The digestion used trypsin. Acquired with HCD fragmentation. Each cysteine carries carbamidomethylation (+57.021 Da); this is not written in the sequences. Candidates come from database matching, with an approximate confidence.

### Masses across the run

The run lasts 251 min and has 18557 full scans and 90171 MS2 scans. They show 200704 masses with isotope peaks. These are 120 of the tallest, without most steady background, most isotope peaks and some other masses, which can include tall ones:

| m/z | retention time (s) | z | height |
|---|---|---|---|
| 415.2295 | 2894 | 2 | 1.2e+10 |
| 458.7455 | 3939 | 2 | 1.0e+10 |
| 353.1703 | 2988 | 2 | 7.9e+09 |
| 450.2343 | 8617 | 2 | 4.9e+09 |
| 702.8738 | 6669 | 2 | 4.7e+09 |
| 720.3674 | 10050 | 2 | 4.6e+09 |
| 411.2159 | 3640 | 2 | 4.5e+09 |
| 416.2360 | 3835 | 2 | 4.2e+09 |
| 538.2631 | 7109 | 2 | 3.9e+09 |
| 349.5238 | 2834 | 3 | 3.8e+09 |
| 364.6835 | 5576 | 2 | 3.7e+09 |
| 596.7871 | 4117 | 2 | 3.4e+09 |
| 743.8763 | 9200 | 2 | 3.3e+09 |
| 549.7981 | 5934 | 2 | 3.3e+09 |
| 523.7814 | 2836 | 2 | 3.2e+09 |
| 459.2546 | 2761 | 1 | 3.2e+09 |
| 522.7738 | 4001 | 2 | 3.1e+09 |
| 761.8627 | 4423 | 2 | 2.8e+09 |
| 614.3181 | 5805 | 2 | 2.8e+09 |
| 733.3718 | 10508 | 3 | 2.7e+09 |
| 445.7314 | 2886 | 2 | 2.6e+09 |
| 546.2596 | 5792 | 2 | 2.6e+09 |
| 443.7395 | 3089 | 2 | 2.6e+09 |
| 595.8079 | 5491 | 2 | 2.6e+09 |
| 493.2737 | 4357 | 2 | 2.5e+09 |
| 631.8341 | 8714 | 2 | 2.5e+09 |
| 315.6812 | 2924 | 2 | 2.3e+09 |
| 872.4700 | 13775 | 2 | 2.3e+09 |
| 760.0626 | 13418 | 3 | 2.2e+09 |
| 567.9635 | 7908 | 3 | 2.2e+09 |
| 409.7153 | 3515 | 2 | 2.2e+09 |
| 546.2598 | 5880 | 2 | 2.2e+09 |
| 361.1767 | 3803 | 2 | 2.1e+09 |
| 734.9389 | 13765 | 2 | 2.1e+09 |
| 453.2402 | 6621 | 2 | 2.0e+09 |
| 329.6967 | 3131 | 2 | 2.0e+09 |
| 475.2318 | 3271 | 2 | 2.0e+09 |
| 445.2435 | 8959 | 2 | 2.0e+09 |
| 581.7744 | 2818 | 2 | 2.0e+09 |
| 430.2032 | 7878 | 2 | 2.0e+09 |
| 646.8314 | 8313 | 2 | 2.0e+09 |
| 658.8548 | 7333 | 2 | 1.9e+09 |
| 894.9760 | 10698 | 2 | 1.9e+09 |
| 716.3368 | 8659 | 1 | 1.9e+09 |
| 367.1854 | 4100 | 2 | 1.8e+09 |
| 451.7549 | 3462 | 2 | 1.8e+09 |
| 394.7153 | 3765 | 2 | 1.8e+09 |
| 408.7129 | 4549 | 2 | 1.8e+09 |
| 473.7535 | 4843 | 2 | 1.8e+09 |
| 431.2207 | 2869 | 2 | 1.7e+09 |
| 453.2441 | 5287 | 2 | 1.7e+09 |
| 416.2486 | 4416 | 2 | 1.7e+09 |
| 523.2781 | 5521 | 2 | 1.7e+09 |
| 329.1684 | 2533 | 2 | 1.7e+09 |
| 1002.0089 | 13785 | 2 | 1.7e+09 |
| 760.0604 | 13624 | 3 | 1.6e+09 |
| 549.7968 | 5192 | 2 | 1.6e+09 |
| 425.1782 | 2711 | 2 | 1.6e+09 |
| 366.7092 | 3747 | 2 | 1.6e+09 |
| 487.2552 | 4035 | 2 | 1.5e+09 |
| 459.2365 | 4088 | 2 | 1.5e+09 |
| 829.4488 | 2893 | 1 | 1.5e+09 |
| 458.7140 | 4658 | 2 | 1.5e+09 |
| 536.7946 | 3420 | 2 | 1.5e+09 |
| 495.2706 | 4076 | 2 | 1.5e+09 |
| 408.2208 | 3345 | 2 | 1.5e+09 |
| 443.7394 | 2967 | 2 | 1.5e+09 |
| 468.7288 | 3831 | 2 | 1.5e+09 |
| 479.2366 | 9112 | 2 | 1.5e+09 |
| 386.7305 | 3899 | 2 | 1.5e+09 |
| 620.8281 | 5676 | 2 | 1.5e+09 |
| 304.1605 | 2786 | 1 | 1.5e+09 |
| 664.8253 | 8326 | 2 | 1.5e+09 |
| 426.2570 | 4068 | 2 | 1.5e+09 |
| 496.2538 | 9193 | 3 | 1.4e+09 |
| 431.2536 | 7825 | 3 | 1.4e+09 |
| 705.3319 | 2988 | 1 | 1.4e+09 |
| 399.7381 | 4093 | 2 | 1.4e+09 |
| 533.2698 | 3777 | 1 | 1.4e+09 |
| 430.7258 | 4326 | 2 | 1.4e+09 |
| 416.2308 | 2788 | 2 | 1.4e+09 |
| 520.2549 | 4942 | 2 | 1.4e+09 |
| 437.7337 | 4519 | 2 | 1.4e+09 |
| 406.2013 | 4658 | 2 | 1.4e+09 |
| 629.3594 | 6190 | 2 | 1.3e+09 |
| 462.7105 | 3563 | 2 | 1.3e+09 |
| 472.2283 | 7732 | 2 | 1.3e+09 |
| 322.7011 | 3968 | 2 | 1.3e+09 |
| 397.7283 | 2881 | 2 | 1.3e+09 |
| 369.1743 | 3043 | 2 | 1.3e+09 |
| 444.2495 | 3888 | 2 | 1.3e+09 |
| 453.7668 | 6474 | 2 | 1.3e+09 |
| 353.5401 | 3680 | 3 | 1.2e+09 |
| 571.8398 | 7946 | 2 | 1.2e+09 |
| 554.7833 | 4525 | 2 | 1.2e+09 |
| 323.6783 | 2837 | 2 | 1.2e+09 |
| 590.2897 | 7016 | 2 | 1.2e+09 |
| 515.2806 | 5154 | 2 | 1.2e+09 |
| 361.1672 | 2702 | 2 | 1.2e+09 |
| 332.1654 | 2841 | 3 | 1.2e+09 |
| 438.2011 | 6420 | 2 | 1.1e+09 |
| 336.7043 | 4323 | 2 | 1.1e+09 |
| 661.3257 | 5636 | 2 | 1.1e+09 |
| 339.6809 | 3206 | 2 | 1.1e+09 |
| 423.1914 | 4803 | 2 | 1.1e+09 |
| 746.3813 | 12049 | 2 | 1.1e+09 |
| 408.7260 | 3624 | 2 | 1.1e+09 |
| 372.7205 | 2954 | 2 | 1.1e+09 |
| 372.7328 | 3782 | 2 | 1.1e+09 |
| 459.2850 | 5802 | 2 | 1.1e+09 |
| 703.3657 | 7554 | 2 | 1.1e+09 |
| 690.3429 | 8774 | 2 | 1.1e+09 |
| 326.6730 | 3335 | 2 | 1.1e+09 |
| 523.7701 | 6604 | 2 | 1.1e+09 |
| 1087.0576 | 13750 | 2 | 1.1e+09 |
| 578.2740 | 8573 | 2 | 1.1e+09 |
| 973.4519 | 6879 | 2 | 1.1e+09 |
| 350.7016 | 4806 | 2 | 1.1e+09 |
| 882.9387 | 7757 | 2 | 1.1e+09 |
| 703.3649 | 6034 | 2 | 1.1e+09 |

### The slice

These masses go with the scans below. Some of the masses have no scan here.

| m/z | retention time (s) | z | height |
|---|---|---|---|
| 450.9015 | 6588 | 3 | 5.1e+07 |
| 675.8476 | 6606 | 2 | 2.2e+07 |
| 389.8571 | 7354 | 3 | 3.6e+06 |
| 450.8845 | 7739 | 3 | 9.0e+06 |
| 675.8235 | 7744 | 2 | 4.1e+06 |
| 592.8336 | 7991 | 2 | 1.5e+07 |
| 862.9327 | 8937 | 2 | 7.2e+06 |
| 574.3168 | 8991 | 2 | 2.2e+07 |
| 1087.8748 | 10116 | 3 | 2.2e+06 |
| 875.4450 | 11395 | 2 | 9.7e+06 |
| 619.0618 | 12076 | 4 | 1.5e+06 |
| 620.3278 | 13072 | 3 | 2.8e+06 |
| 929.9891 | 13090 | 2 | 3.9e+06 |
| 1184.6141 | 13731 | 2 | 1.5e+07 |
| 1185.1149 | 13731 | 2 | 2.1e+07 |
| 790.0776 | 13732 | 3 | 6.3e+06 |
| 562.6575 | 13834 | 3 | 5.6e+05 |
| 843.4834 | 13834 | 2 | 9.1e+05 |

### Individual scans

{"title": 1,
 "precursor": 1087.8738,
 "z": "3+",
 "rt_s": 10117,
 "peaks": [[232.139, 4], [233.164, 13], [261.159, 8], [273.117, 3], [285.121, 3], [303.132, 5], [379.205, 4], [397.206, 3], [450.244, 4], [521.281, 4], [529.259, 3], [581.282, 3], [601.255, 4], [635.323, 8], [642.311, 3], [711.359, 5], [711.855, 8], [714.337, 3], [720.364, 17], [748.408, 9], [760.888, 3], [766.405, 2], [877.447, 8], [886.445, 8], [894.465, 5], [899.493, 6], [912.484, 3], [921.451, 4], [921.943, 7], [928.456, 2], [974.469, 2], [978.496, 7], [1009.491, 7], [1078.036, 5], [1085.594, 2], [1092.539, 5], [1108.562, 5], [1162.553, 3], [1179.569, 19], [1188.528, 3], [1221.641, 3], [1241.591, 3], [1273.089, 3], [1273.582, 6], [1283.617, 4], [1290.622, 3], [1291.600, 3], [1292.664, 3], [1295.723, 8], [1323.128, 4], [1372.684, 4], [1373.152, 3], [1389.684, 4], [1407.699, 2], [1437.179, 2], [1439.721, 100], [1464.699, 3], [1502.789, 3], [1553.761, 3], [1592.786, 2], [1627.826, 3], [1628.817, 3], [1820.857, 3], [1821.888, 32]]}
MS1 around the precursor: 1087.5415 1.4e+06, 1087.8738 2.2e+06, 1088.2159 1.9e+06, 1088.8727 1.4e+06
Likeliest peptide: MSKTSLTEAVAAADSQGRYLSNTELNAAFGR picked at isotope +2 (90%)
Assignments: 1179.569 y11, 748.408 y7, 877.447 y8, 635.323 y6, 978.496 y9, 1092.539 y10, 379.205 y3, 232.139 y2, 521.281 y5, 450.244 y4, 1162.553 y11-NH3, 1292.664 y12, 581.282 y11-H2O++

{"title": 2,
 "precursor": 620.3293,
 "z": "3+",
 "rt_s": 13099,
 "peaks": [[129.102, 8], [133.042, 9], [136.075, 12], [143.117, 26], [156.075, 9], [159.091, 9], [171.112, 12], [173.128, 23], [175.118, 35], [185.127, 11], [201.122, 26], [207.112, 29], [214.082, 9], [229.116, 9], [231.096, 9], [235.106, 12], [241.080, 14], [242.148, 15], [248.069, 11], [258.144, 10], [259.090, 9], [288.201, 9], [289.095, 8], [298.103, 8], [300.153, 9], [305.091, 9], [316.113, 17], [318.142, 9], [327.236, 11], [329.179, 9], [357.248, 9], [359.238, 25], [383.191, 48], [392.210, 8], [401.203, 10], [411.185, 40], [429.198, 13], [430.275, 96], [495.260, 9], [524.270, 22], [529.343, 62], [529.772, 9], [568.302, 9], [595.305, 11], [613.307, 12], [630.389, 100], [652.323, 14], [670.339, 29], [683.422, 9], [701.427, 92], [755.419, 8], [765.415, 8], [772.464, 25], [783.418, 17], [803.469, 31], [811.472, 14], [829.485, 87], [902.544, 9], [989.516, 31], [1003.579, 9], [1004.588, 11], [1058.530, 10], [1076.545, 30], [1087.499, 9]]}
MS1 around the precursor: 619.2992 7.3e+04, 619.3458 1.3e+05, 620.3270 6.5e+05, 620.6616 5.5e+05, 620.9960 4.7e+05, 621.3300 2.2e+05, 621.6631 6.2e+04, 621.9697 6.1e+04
Likeliest peptide: EEGILAGISCGAATVAALR (90%)
Assignments: 630.389 y6, 430.275 y4, 701.427 y7, 829.485 y9, 529.343 y5, 411.185 b4-H2O, 175.118 y1, 989.516 y10, 1076.545 y11, 670.339 b7, 143.117 internal GI-CO, 201.122 internal IS, 359.238 y3, 772.464 y8, 173.128 internal IS-CO, 524.270 b5-H2O, 316.113 b3, 783.418 b8, 242.148 internal LAG, 652.323 b7-H2O, 811.472 y9-H2O, 241.080 b2-H2O, 429.198 b4, 171.112 internal GI, 248.069 internal SC, 595.305 b6-H2O, 185.127 internal LA, 1058.530 y11-H2O, 258.144 internal GIS, 401.203 a4, 1087.499 b11, 683.422 y7-H2O, 529.772 y11-H2O++, 305.091 internal SCG, 495.260 y10++, 259.090 b2, 231.096 a2, 329.179 internal AGIS, 300.153 internal EGI, 288.201 y2, 133.042 C(cam) immonium, 298.103 b3-H2O, 765.415 b8-H2O, 289.095 internal CGA

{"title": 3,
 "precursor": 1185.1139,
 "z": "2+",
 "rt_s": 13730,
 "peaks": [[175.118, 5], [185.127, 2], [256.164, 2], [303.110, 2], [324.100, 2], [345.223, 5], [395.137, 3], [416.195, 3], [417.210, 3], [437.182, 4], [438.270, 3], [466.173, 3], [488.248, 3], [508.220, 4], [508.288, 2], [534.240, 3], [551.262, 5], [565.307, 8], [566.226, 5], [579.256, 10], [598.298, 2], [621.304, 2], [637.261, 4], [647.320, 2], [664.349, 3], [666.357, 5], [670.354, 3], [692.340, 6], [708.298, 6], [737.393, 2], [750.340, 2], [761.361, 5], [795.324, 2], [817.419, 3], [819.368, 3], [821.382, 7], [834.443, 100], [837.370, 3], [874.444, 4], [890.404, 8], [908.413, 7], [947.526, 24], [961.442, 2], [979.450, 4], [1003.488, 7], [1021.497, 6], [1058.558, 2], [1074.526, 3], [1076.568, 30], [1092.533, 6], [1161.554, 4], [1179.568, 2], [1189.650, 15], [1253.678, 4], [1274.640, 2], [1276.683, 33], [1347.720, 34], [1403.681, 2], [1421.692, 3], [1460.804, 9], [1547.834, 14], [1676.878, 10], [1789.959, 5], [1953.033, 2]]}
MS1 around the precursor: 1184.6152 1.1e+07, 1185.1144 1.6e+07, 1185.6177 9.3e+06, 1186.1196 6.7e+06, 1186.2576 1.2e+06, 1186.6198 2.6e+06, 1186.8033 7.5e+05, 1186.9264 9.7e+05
Likeliest peptide: LAACFLESLATLEIPATGYGIR picked at isotope +3 (90%)
Assignments: 834.443 y8, 1076.568 y10, 947.526 y9, 1189.650 y11, 565.307 y5, 175.118 y1, 345.223 y3, 666.357 y6, 416.195 b4, 817.419 y8-NH3, 303.110 internal AAC, 737.393 y7, 185.127 b2, 508.288 y4, 1058.558 y10-H2O, 256.164 b3

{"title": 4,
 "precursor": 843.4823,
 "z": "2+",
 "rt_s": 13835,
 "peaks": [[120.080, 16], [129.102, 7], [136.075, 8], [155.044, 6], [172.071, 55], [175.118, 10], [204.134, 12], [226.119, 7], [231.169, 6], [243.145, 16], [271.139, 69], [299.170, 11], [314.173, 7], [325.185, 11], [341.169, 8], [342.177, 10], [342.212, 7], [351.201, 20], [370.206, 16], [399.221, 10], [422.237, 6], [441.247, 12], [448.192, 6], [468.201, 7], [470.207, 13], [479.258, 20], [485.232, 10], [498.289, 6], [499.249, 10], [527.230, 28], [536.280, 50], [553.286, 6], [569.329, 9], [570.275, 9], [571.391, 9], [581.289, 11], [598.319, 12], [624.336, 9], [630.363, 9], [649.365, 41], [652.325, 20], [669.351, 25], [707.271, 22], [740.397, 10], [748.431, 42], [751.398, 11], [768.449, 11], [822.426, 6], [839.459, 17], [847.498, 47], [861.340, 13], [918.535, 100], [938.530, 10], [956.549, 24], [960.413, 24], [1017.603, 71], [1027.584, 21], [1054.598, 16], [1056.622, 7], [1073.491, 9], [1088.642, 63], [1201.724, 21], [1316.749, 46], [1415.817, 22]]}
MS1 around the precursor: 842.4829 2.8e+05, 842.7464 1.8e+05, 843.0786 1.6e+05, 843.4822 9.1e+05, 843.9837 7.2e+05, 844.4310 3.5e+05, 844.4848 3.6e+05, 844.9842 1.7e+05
Likeliest peptide: GNVVDLAVAVVIGGAFGK (99%)
Assignments: 918.535 y10, 1017.603 y11, 271.139 b3, 1088.642 y12, 172.071 b2, 536.280 y6, 847.498 y9, 1316.749 y14, 748.431 y8, 649.365 y7, 669.351 b7, 1415.817 y15, 1201.724 y13, 351.201 y3, 479.258 y5, 652.325 b7-NH3, 839.459 b9, 370.206 b4, 120.080 F immonium, 243.145 a3, 598.319 b6, 204.134 y2, 299.170 internal IGGA, 751.398 b8-NH3, 581.289 b6-NH3, 938.530 b10, 399.221 internal VDLA, 485.232 b5, 129.102 y1-H2O, 342.212 a4, 422.237 y4, 822.426 b9-NH3, 155.044 b2-NH3

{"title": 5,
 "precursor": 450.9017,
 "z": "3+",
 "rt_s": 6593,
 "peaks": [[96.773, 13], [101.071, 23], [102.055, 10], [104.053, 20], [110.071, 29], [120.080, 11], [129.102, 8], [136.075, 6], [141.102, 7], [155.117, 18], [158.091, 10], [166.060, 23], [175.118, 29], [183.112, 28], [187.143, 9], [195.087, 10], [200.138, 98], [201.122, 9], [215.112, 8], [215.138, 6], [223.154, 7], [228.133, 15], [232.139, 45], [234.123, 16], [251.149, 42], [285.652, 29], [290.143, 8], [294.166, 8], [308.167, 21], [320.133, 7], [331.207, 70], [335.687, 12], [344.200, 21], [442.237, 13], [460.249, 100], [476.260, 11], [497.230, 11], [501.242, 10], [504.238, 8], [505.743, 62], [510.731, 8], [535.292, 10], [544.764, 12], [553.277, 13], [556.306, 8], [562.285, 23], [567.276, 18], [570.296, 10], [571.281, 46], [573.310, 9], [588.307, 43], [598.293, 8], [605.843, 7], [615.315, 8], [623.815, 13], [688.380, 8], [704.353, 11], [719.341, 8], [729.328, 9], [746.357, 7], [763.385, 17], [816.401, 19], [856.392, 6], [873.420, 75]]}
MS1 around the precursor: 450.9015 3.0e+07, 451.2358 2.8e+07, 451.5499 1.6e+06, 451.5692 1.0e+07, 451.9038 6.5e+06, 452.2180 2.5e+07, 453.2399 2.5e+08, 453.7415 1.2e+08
Likeliest peptide: NLIHGPMQDLGR (99%)
Assignments: 460.249 y4, 200.138 a2, 873.420 y8, 505.743 y9++, 571.281 y5-NH3, 232.139 y2, 588.307 y5, 251.149 internal IH, 175.118 y1, 285.652 y5-H2O++, 110.071 H immonium, 101.071 Q immonium, 562.285 y10++, 308.167 b6-NH3++, 104.053 M immonium, 816.401 y7, 763.385 b7, 228.133 b2, 553.277 y10-H2O++, 442.237 y4-H2O, 497.230 y9-NH3++, 535.292 b5, 570.296 y5-H2O, 195.087 internal HG, 158.091 y1-NH3, 719.341 y6, 215.112 y2-NH3, 746.357 b7-NH3, 223.154 internal IH-CO, 856.392 y8-NH3

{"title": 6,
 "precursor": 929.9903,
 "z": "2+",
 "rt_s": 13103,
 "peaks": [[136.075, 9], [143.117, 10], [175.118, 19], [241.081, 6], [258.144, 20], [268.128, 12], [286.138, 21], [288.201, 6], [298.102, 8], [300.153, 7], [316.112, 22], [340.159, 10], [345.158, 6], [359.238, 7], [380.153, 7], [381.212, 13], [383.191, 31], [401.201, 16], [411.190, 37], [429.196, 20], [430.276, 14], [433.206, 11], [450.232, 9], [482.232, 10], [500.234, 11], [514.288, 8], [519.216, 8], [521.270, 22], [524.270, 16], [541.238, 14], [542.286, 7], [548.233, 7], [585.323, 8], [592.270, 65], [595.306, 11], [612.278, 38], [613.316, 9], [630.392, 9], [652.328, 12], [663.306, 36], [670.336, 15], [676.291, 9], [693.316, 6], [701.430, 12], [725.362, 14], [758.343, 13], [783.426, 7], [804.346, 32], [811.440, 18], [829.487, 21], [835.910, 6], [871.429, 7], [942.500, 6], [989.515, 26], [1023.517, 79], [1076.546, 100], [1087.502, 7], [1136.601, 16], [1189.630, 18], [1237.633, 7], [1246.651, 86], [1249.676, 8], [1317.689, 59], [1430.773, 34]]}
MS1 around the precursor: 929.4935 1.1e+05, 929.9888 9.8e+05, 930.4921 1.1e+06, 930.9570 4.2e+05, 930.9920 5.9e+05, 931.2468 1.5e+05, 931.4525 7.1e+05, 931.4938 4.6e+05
The same neutral mass as scan 2, in a different charge state and at about the same time. The peaks in common include scan 2's y2, y3, y4, y6, y7, y9, y10 and y11.
Likeliest peptide: EEGILAGISCGAATVAALR (90%)
Assignments: 1076.546 y11, 1246.651 y13, 1317.689 y14, 411.190 b4-H2O, 1430.773 y15, 989.515 y10, 316.112 b3, 829.487 y9, 429.196 b4, 258.144 internal GIS, 175.118 y1, 1189.630 y12, 401.201 a4, 524.270 b5-H2O, 670.336 b7, 430.276 y4, 652.328 b7-H2O, 701.430 y7, 595.306 b6-H2O, 613.316 b6, 630.392 y6, 585.323 a6, 298.102 b3-H2O, 783.426 b8, 359.238 y3, 300.153 internal EGI, 1087.502 b11, 241.081 b2-H2O, 288.201 y2

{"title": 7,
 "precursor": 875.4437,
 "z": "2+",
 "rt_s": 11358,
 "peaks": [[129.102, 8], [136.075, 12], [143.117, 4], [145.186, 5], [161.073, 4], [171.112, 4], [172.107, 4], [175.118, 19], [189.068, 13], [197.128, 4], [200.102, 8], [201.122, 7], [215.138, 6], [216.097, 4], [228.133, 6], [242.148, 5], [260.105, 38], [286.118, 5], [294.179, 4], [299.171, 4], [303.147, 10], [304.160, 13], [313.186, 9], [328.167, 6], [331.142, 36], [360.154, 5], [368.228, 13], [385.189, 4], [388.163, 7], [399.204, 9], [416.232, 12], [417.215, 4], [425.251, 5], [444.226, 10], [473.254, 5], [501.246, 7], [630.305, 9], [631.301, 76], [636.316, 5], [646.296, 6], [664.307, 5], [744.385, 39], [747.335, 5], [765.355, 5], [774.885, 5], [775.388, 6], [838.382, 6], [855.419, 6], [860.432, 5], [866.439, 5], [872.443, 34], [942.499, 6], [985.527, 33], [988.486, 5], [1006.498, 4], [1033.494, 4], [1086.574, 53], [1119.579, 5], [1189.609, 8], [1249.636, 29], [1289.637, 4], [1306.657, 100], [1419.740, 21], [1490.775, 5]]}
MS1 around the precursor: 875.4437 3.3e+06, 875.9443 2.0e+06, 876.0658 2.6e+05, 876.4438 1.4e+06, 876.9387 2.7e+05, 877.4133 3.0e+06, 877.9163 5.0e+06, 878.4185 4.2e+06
Likeliest peptide: GMAALGYTLQLPTEER (99%)
Assignments: 1306.657 y11, 631.301 y5, 1086.574 y9, 744.385 y6, 260.105 b3, 331.142 b4, 872.443 y7, 985.527 y8, 1249.636 y10, 1419.740 y12, 175.118 y1, 189.068 b2, 304.160 y2, 136.075 Y immonium, 416.232 a5, 303.147 a4, 444.226 b5, 313.186 internal AALG, 501.246 b6, 215.138 internal TL, 855.419 y7-NH3, 646.296 b7-H2O, 866.439 precursor-H2O++, 664.307 b7, 1490.775 y13, 242.148 internal LQ, 1119.579 b11, 636.316 a7, 765.355 b8, 860.432 b9-H2O, 473.254 a6, 988.486 b10-H2O, 161.073 a2, 1006.498 b10, 1289.637 y11-NH3, 197.128 internal TL-H2O, 171.112 internal LG, 143.117 internal LG-CO

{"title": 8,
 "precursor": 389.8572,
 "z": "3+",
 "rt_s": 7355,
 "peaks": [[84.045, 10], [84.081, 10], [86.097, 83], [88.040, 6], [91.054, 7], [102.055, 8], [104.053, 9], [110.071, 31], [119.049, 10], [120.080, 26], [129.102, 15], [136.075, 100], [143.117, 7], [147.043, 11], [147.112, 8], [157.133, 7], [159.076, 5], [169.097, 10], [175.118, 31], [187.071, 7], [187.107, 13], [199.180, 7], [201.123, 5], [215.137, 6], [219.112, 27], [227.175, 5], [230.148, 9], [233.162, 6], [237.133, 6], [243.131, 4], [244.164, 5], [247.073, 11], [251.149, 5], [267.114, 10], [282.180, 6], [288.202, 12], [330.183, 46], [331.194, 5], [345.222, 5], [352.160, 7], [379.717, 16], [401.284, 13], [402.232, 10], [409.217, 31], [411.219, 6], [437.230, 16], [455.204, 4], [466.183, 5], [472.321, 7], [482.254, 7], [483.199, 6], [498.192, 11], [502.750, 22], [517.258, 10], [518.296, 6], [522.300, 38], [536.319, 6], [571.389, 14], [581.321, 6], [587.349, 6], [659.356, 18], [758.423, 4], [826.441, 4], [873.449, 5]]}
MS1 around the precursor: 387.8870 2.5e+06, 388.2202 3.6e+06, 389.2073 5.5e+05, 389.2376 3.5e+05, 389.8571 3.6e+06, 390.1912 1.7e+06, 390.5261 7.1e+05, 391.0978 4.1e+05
Likeliest peptide: YMDVHIAYR (99%)
Assignments: 136.075 Y immonium, 86.097 L/I immonium, 330.183 y5++, 522.300 y4, 110.071 H immonium, 409.217 y3, 175.118 y1, 502.750 y8++, 659.356 y5, 437.230 y7++, 379.717 y6++, 247.073 internal MD, 267.114 a2, 104.053 M immonium, 352.160 internal DVH, 237.133 internal VH, 88.040 D immonium, 483.199 internal MDVH, 873.449 y7, 251.149 internal HI, 758.423 y6

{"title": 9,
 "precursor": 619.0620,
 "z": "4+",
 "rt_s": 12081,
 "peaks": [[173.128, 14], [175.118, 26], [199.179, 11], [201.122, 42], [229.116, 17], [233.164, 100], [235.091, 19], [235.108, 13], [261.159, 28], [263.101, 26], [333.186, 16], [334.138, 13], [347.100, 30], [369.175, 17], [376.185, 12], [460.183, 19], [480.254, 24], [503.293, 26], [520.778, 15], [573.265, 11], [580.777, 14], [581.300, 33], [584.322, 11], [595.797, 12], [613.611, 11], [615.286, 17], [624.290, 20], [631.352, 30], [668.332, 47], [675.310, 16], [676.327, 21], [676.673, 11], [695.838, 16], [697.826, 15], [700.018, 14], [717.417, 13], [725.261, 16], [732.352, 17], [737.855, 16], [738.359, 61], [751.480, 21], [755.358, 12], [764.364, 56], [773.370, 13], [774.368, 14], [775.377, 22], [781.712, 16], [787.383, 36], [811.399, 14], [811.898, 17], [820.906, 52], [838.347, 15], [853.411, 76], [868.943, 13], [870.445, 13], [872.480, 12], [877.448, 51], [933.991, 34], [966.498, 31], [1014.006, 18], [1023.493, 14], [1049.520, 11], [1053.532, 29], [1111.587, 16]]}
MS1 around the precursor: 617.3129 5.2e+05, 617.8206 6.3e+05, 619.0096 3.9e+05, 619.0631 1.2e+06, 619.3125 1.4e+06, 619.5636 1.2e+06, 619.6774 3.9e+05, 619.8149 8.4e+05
Likeliest peptide: IFDACLILHAEHSLNASTFSAR (99%)
Assignments: 233.164 a2, 853.411 y8, 738.359 y20+++, 764.364 y14++, 820.906 y15++, 877.448 y16++, 668.332 y6, 201.122 internal SL, 787.383 y21+++, 933.991 y17++, 581.300 y5, 966.498 y9, 347.100 internal DAC, 1053.532 y10, 261.159 b2, 263.101 internal FD, 175.118 y1, 480.254 y4, 460.183 internal DACL, 1014.006 y18++, 811.898 y15-H2O++, 333.186 y3, 695.838 y13++, 173.128 internal SL-CO, 700.018 y19+++, 868.943 y16-NH3++, 334.138 internal FDA, 235.108 internal FS, 376.185 b3, 595.797 y11++, 755.358 y14-H2O++, 1049.520 y19++

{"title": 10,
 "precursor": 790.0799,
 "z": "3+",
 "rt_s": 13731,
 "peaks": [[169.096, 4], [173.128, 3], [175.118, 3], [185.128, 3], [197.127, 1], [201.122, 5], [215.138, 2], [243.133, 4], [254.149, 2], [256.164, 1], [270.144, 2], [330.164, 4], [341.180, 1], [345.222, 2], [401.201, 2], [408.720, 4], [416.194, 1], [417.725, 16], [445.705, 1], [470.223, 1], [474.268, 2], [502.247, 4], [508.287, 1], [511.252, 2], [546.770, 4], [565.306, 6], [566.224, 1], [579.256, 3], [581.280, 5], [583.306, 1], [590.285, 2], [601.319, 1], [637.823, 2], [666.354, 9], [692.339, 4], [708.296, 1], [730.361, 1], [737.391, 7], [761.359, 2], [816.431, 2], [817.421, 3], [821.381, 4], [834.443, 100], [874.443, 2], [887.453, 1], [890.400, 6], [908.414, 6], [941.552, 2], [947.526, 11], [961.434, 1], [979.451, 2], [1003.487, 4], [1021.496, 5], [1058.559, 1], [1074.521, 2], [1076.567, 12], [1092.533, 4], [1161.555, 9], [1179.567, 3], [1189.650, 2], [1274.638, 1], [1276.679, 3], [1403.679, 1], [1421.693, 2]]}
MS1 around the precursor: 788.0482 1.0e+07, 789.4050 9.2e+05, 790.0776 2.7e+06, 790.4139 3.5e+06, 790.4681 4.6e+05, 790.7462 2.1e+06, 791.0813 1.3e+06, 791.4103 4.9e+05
Likeliest peptide: LAACFLESLATLEIPATGYGIR picked at isotope +2 (90%)
Assignments: 834.443 y8, 417.725 y8++, 1076.567 y10, 947.526 y9, 666.354 y6, 737.391 y7, 565.306 y5, 201.122 internal SL, 243.133 internal LE, 408.720 y8-H2O++, 330.164 internal LES, 169.096 internal PA, 173.128 internal SL-CO, 175.118 y1, 185.128 b2, 817.421 y8-NH3, 474.268 y9++, 215.138 internal TL, 816.431 y8-H2O, 401.201 internal ESLA, 345.222 y3, 1189.650 y11, 270.144 internal PAT, 416.194 b4, 508.287 y4, 197.127 internal TL-H2O, 256.164 b3, 1058.559 y10-H2O

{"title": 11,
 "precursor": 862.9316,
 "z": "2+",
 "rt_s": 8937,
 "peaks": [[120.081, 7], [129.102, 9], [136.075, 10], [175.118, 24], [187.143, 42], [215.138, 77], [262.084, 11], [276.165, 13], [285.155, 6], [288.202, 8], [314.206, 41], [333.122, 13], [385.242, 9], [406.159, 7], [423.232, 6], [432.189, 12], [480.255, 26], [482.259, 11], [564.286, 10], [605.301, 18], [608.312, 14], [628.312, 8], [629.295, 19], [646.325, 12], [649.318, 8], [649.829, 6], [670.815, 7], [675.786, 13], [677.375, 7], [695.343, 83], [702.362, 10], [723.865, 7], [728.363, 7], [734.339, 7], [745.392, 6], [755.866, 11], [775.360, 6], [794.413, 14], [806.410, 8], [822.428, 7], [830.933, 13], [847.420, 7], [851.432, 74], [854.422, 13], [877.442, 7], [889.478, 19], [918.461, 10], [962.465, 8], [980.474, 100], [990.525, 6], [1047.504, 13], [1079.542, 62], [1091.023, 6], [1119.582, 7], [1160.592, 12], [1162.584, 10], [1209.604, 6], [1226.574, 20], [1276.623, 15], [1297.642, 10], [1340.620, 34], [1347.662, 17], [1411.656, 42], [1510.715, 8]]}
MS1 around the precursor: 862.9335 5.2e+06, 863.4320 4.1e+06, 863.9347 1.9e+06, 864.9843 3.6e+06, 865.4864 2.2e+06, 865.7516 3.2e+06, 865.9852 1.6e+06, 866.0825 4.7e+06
Likeliest peptide: TLVANM[Oxidation]VEGVSQGFTR (99%)
Assignments: 980.474 y9, 695.343 y6, 215.138 b2, 851.432 y8, 1079.542 y10, 1411.656 y13, 187.143 a2, 314.206 b3, 1340.620 y12, 480.255 y4, 175.118 y1, 1226.574 y11, 629.295 b6-NH3, 1347.662 y13-CH4SO, 1276.623 y12-CH4SO, 608.312 y5, 794.413 y7, 276.165 y2, 854.422 precursor-NH3++, 333.122 internal ANM[Oxidation], 830.933 precursor-CH4SO++, 646.325 b6, 432.189 internal VANM[Oxidation], 755.866 y14++, 482.259 b5-NH3, 262.084 internal NM[Oxidation], 1162.584 y11-CH4SO, 385.242 b4, 1510.715 y14, 962.465 y9-H2O, 628.312 b6-H2O, 728.363 b7-NH3, 723.865 y14-CH4SO++, 670.815 y12++, 120.081 F immonium, 745.392 b7, 285.155 internal VAN, 423.232 y3

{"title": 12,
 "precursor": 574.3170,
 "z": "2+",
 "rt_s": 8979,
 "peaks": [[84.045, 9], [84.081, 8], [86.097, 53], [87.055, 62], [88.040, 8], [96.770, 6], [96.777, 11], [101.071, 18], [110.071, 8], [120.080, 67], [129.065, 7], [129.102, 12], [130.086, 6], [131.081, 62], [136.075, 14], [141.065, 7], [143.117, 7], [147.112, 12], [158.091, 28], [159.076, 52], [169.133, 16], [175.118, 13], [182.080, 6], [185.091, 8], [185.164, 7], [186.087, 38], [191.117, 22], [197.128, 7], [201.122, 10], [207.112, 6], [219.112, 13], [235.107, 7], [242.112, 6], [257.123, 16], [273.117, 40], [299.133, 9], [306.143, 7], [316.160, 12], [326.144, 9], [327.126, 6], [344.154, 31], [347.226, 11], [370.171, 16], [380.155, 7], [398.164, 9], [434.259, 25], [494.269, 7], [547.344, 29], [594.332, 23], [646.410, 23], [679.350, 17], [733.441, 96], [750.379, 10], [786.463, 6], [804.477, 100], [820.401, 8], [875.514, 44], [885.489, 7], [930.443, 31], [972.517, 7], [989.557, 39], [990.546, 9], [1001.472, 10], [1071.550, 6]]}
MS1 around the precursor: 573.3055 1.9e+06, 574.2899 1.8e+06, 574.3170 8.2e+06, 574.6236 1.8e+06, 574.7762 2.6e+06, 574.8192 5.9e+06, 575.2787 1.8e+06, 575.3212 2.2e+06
Likeliest peptide: SANAASVLSSLK (99%)
Assignments: 804.477 y8, 733.441 y7, 87.055 N immonium, 131.081 a2, 86.097 L/I immonium, 159.076 b2, 875.514 y9, 273.117 b3, 989.557 y10, 186.087 internal AN, 344.154 b4, 547.344 y5, 158.091 internal AN-CO, 434.259 y4, 646.410 y6, 257.123 internal ANA, 147.112 y1, 129.102 y1-H2O, 316.160 a4, 347.226 y3, 201.122 internal LS, 326.144 b4-H2O, 398.164 b5-NH3, 84.081 K-NH3 immonium, 141.065 b2-H2O, 327.126 b4-NH3, 786.463 y8-H2O, 130.086 y1-NH3

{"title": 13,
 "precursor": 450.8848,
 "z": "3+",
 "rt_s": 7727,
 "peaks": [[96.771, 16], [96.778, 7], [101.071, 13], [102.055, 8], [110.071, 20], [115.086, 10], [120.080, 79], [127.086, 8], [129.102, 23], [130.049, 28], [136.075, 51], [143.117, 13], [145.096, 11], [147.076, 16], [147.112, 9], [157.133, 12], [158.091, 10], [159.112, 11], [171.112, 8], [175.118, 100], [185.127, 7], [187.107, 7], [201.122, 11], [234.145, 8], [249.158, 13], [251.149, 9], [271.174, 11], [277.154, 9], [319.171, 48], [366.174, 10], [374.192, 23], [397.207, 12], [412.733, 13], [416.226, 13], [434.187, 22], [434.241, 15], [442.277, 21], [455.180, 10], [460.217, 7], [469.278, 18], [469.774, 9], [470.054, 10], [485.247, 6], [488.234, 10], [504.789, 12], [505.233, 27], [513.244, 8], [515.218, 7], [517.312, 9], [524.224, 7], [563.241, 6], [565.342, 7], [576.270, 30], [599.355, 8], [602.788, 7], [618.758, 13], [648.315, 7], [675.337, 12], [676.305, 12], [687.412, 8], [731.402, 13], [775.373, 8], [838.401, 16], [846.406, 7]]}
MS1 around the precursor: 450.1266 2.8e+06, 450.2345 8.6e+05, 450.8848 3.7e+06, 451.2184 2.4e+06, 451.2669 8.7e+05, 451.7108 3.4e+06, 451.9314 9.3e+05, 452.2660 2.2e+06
Likeliest peptide: FDLHYVAADGSR (99%)
Assignments: 175.118 y1, 120.080 F immonium, 136.075 Y immonium, 319.171 y3, 576.270 y6, 505.233 y5, 110.071 H immonium, 838.401 y8, 143.117 internal VA-CO, 675.337 y7, 676.305 b5, 158.091 y1-NH3, 366.174 internal DLH, 488.234 y9++, 251.149 internal LH, 775.373 b6, 513.244 b4, 171.112 internal VA, 846.406 b7, 648.315 a5, 485.247 a4

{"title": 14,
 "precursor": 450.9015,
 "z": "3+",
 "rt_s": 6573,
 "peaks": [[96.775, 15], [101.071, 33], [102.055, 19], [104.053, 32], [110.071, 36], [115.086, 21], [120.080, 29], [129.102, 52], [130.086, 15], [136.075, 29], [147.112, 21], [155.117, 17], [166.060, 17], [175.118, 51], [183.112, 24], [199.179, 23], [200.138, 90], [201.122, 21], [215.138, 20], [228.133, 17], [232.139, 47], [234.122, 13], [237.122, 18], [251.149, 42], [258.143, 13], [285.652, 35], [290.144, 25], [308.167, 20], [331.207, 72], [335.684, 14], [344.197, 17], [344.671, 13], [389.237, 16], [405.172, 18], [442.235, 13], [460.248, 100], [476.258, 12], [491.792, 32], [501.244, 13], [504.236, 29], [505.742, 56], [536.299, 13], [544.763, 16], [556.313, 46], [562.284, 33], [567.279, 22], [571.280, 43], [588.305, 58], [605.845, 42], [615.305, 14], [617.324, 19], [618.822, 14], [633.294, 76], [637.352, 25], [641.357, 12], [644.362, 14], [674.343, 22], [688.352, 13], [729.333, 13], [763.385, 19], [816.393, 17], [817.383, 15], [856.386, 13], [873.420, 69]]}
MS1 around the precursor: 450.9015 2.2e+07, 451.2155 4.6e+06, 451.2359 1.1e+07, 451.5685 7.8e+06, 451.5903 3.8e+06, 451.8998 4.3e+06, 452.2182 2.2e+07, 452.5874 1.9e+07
The same precursor as scan 5 and at about the same time. Shared peaks include that scan's y1, y2, y4, y5, y7, y8, y9++ and y10++.
Likeliest peptide: NLIHGPMQDLGR (99%)
Assignments: 460.248 y4, 200.138 a2, 873.420 y8, 588.305 y5, 505.742 y9++, 175.118 y1, 232.139 y2, 571.280 y5-NH3, 251.149 internal IH, 110.071 H immonium, 285.652 y5-H2O++, 562.284 y10++, 101.071 Q immonium, 104.053 M immonium, 308.167 b6-NH3++, 763.385 b7, 228.133 b2, 816.393 y7, 618.822 y11++, 442.235 y4-H2O, 856.386 y8-NH3

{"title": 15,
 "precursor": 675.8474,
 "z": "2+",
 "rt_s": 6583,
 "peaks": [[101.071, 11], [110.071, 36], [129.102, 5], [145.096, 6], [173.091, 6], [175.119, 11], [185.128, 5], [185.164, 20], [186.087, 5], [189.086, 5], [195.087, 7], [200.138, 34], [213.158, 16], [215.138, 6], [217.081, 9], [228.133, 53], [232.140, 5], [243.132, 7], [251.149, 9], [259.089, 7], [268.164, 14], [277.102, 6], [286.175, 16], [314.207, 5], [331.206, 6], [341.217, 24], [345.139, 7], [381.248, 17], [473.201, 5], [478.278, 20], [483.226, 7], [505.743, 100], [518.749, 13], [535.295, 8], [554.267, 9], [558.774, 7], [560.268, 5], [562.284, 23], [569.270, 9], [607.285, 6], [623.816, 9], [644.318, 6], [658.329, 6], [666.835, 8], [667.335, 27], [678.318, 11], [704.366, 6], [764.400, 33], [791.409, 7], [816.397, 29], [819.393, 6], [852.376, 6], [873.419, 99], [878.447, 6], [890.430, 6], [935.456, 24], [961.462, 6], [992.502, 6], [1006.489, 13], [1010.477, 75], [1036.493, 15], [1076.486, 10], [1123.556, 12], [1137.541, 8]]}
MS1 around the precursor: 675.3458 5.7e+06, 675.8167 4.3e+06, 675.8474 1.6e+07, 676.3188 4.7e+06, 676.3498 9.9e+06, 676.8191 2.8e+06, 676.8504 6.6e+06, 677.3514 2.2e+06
Same neutral mass as scan 14, in a different charge state and at about the same time. The peaks in common include that scan's b2, y1, y2, y7, y8, y9++ and y10++.
Likeliest peptide: NLIHGPMQDLGR (99%)
Assignments: 505.743 y9++, 873.419 y8, 1010.477 y9, 228.133 b2, 110.071 H immonium, 200.138 a2, 816.397 y7, 667.335 precursor-NH3++, 341.217 b3, 562.284 y10++, 478.278 b4, 1123.556 y10, 175.119 y1, 101.071 Q immonium, 251.149 internal IH, 666.835 precursor-H2O++, 535.295 b5, 195.087 internal HG, 232.140 y2

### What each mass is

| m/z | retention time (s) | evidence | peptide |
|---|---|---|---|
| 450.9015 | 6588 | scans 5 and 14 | NLIHGPMQDLGR |
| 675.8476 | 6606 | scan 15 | NLIHGPMQDLGR |
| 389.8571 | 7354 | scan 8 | YMDVHIAYR |
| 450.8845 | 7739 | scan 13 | FDLHYVAADGSR |
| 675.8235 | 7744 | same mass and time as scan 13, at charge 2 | FDLHYVAADGSR |
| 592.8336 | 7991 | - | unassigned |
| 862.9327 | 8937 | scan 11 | TLVANM[Oxidation]VEGVSQGFTR |
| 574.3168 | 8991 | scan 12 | SANAASVLSSLK |
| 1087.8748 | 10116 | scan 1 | MSKTSLTEAVAAADSQGRYLSNTELNAAFGR picked at isotope +2 |
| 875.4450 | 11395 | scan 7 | GMAALGYTLQLPTEER |
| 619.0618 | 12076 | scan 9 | IFDACLILHAEHSLNASTFSAR |
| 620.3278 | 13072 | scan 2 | EEGILAGISCGAATVAALR |
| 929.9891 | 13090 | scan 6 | EEGILAGISCGAATVAALR |
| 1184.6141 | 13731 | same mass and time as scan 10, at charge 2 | LAACFLESLATLEIPATGYGIR picked at isotope +2 |
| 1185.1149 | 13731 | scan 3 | LAACFLESLATLEIPATGYGIR picked at isotope +3 |
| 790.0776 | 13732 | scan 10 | LAACFLESLATLEIPATGYGIR picked at isotope +2 |
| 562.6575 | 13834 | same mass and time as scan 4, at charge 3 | GNVVDLAVAVVIGGAFGK |
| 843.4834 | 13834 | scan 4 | GNVVDLAVAVVIGGAFGK |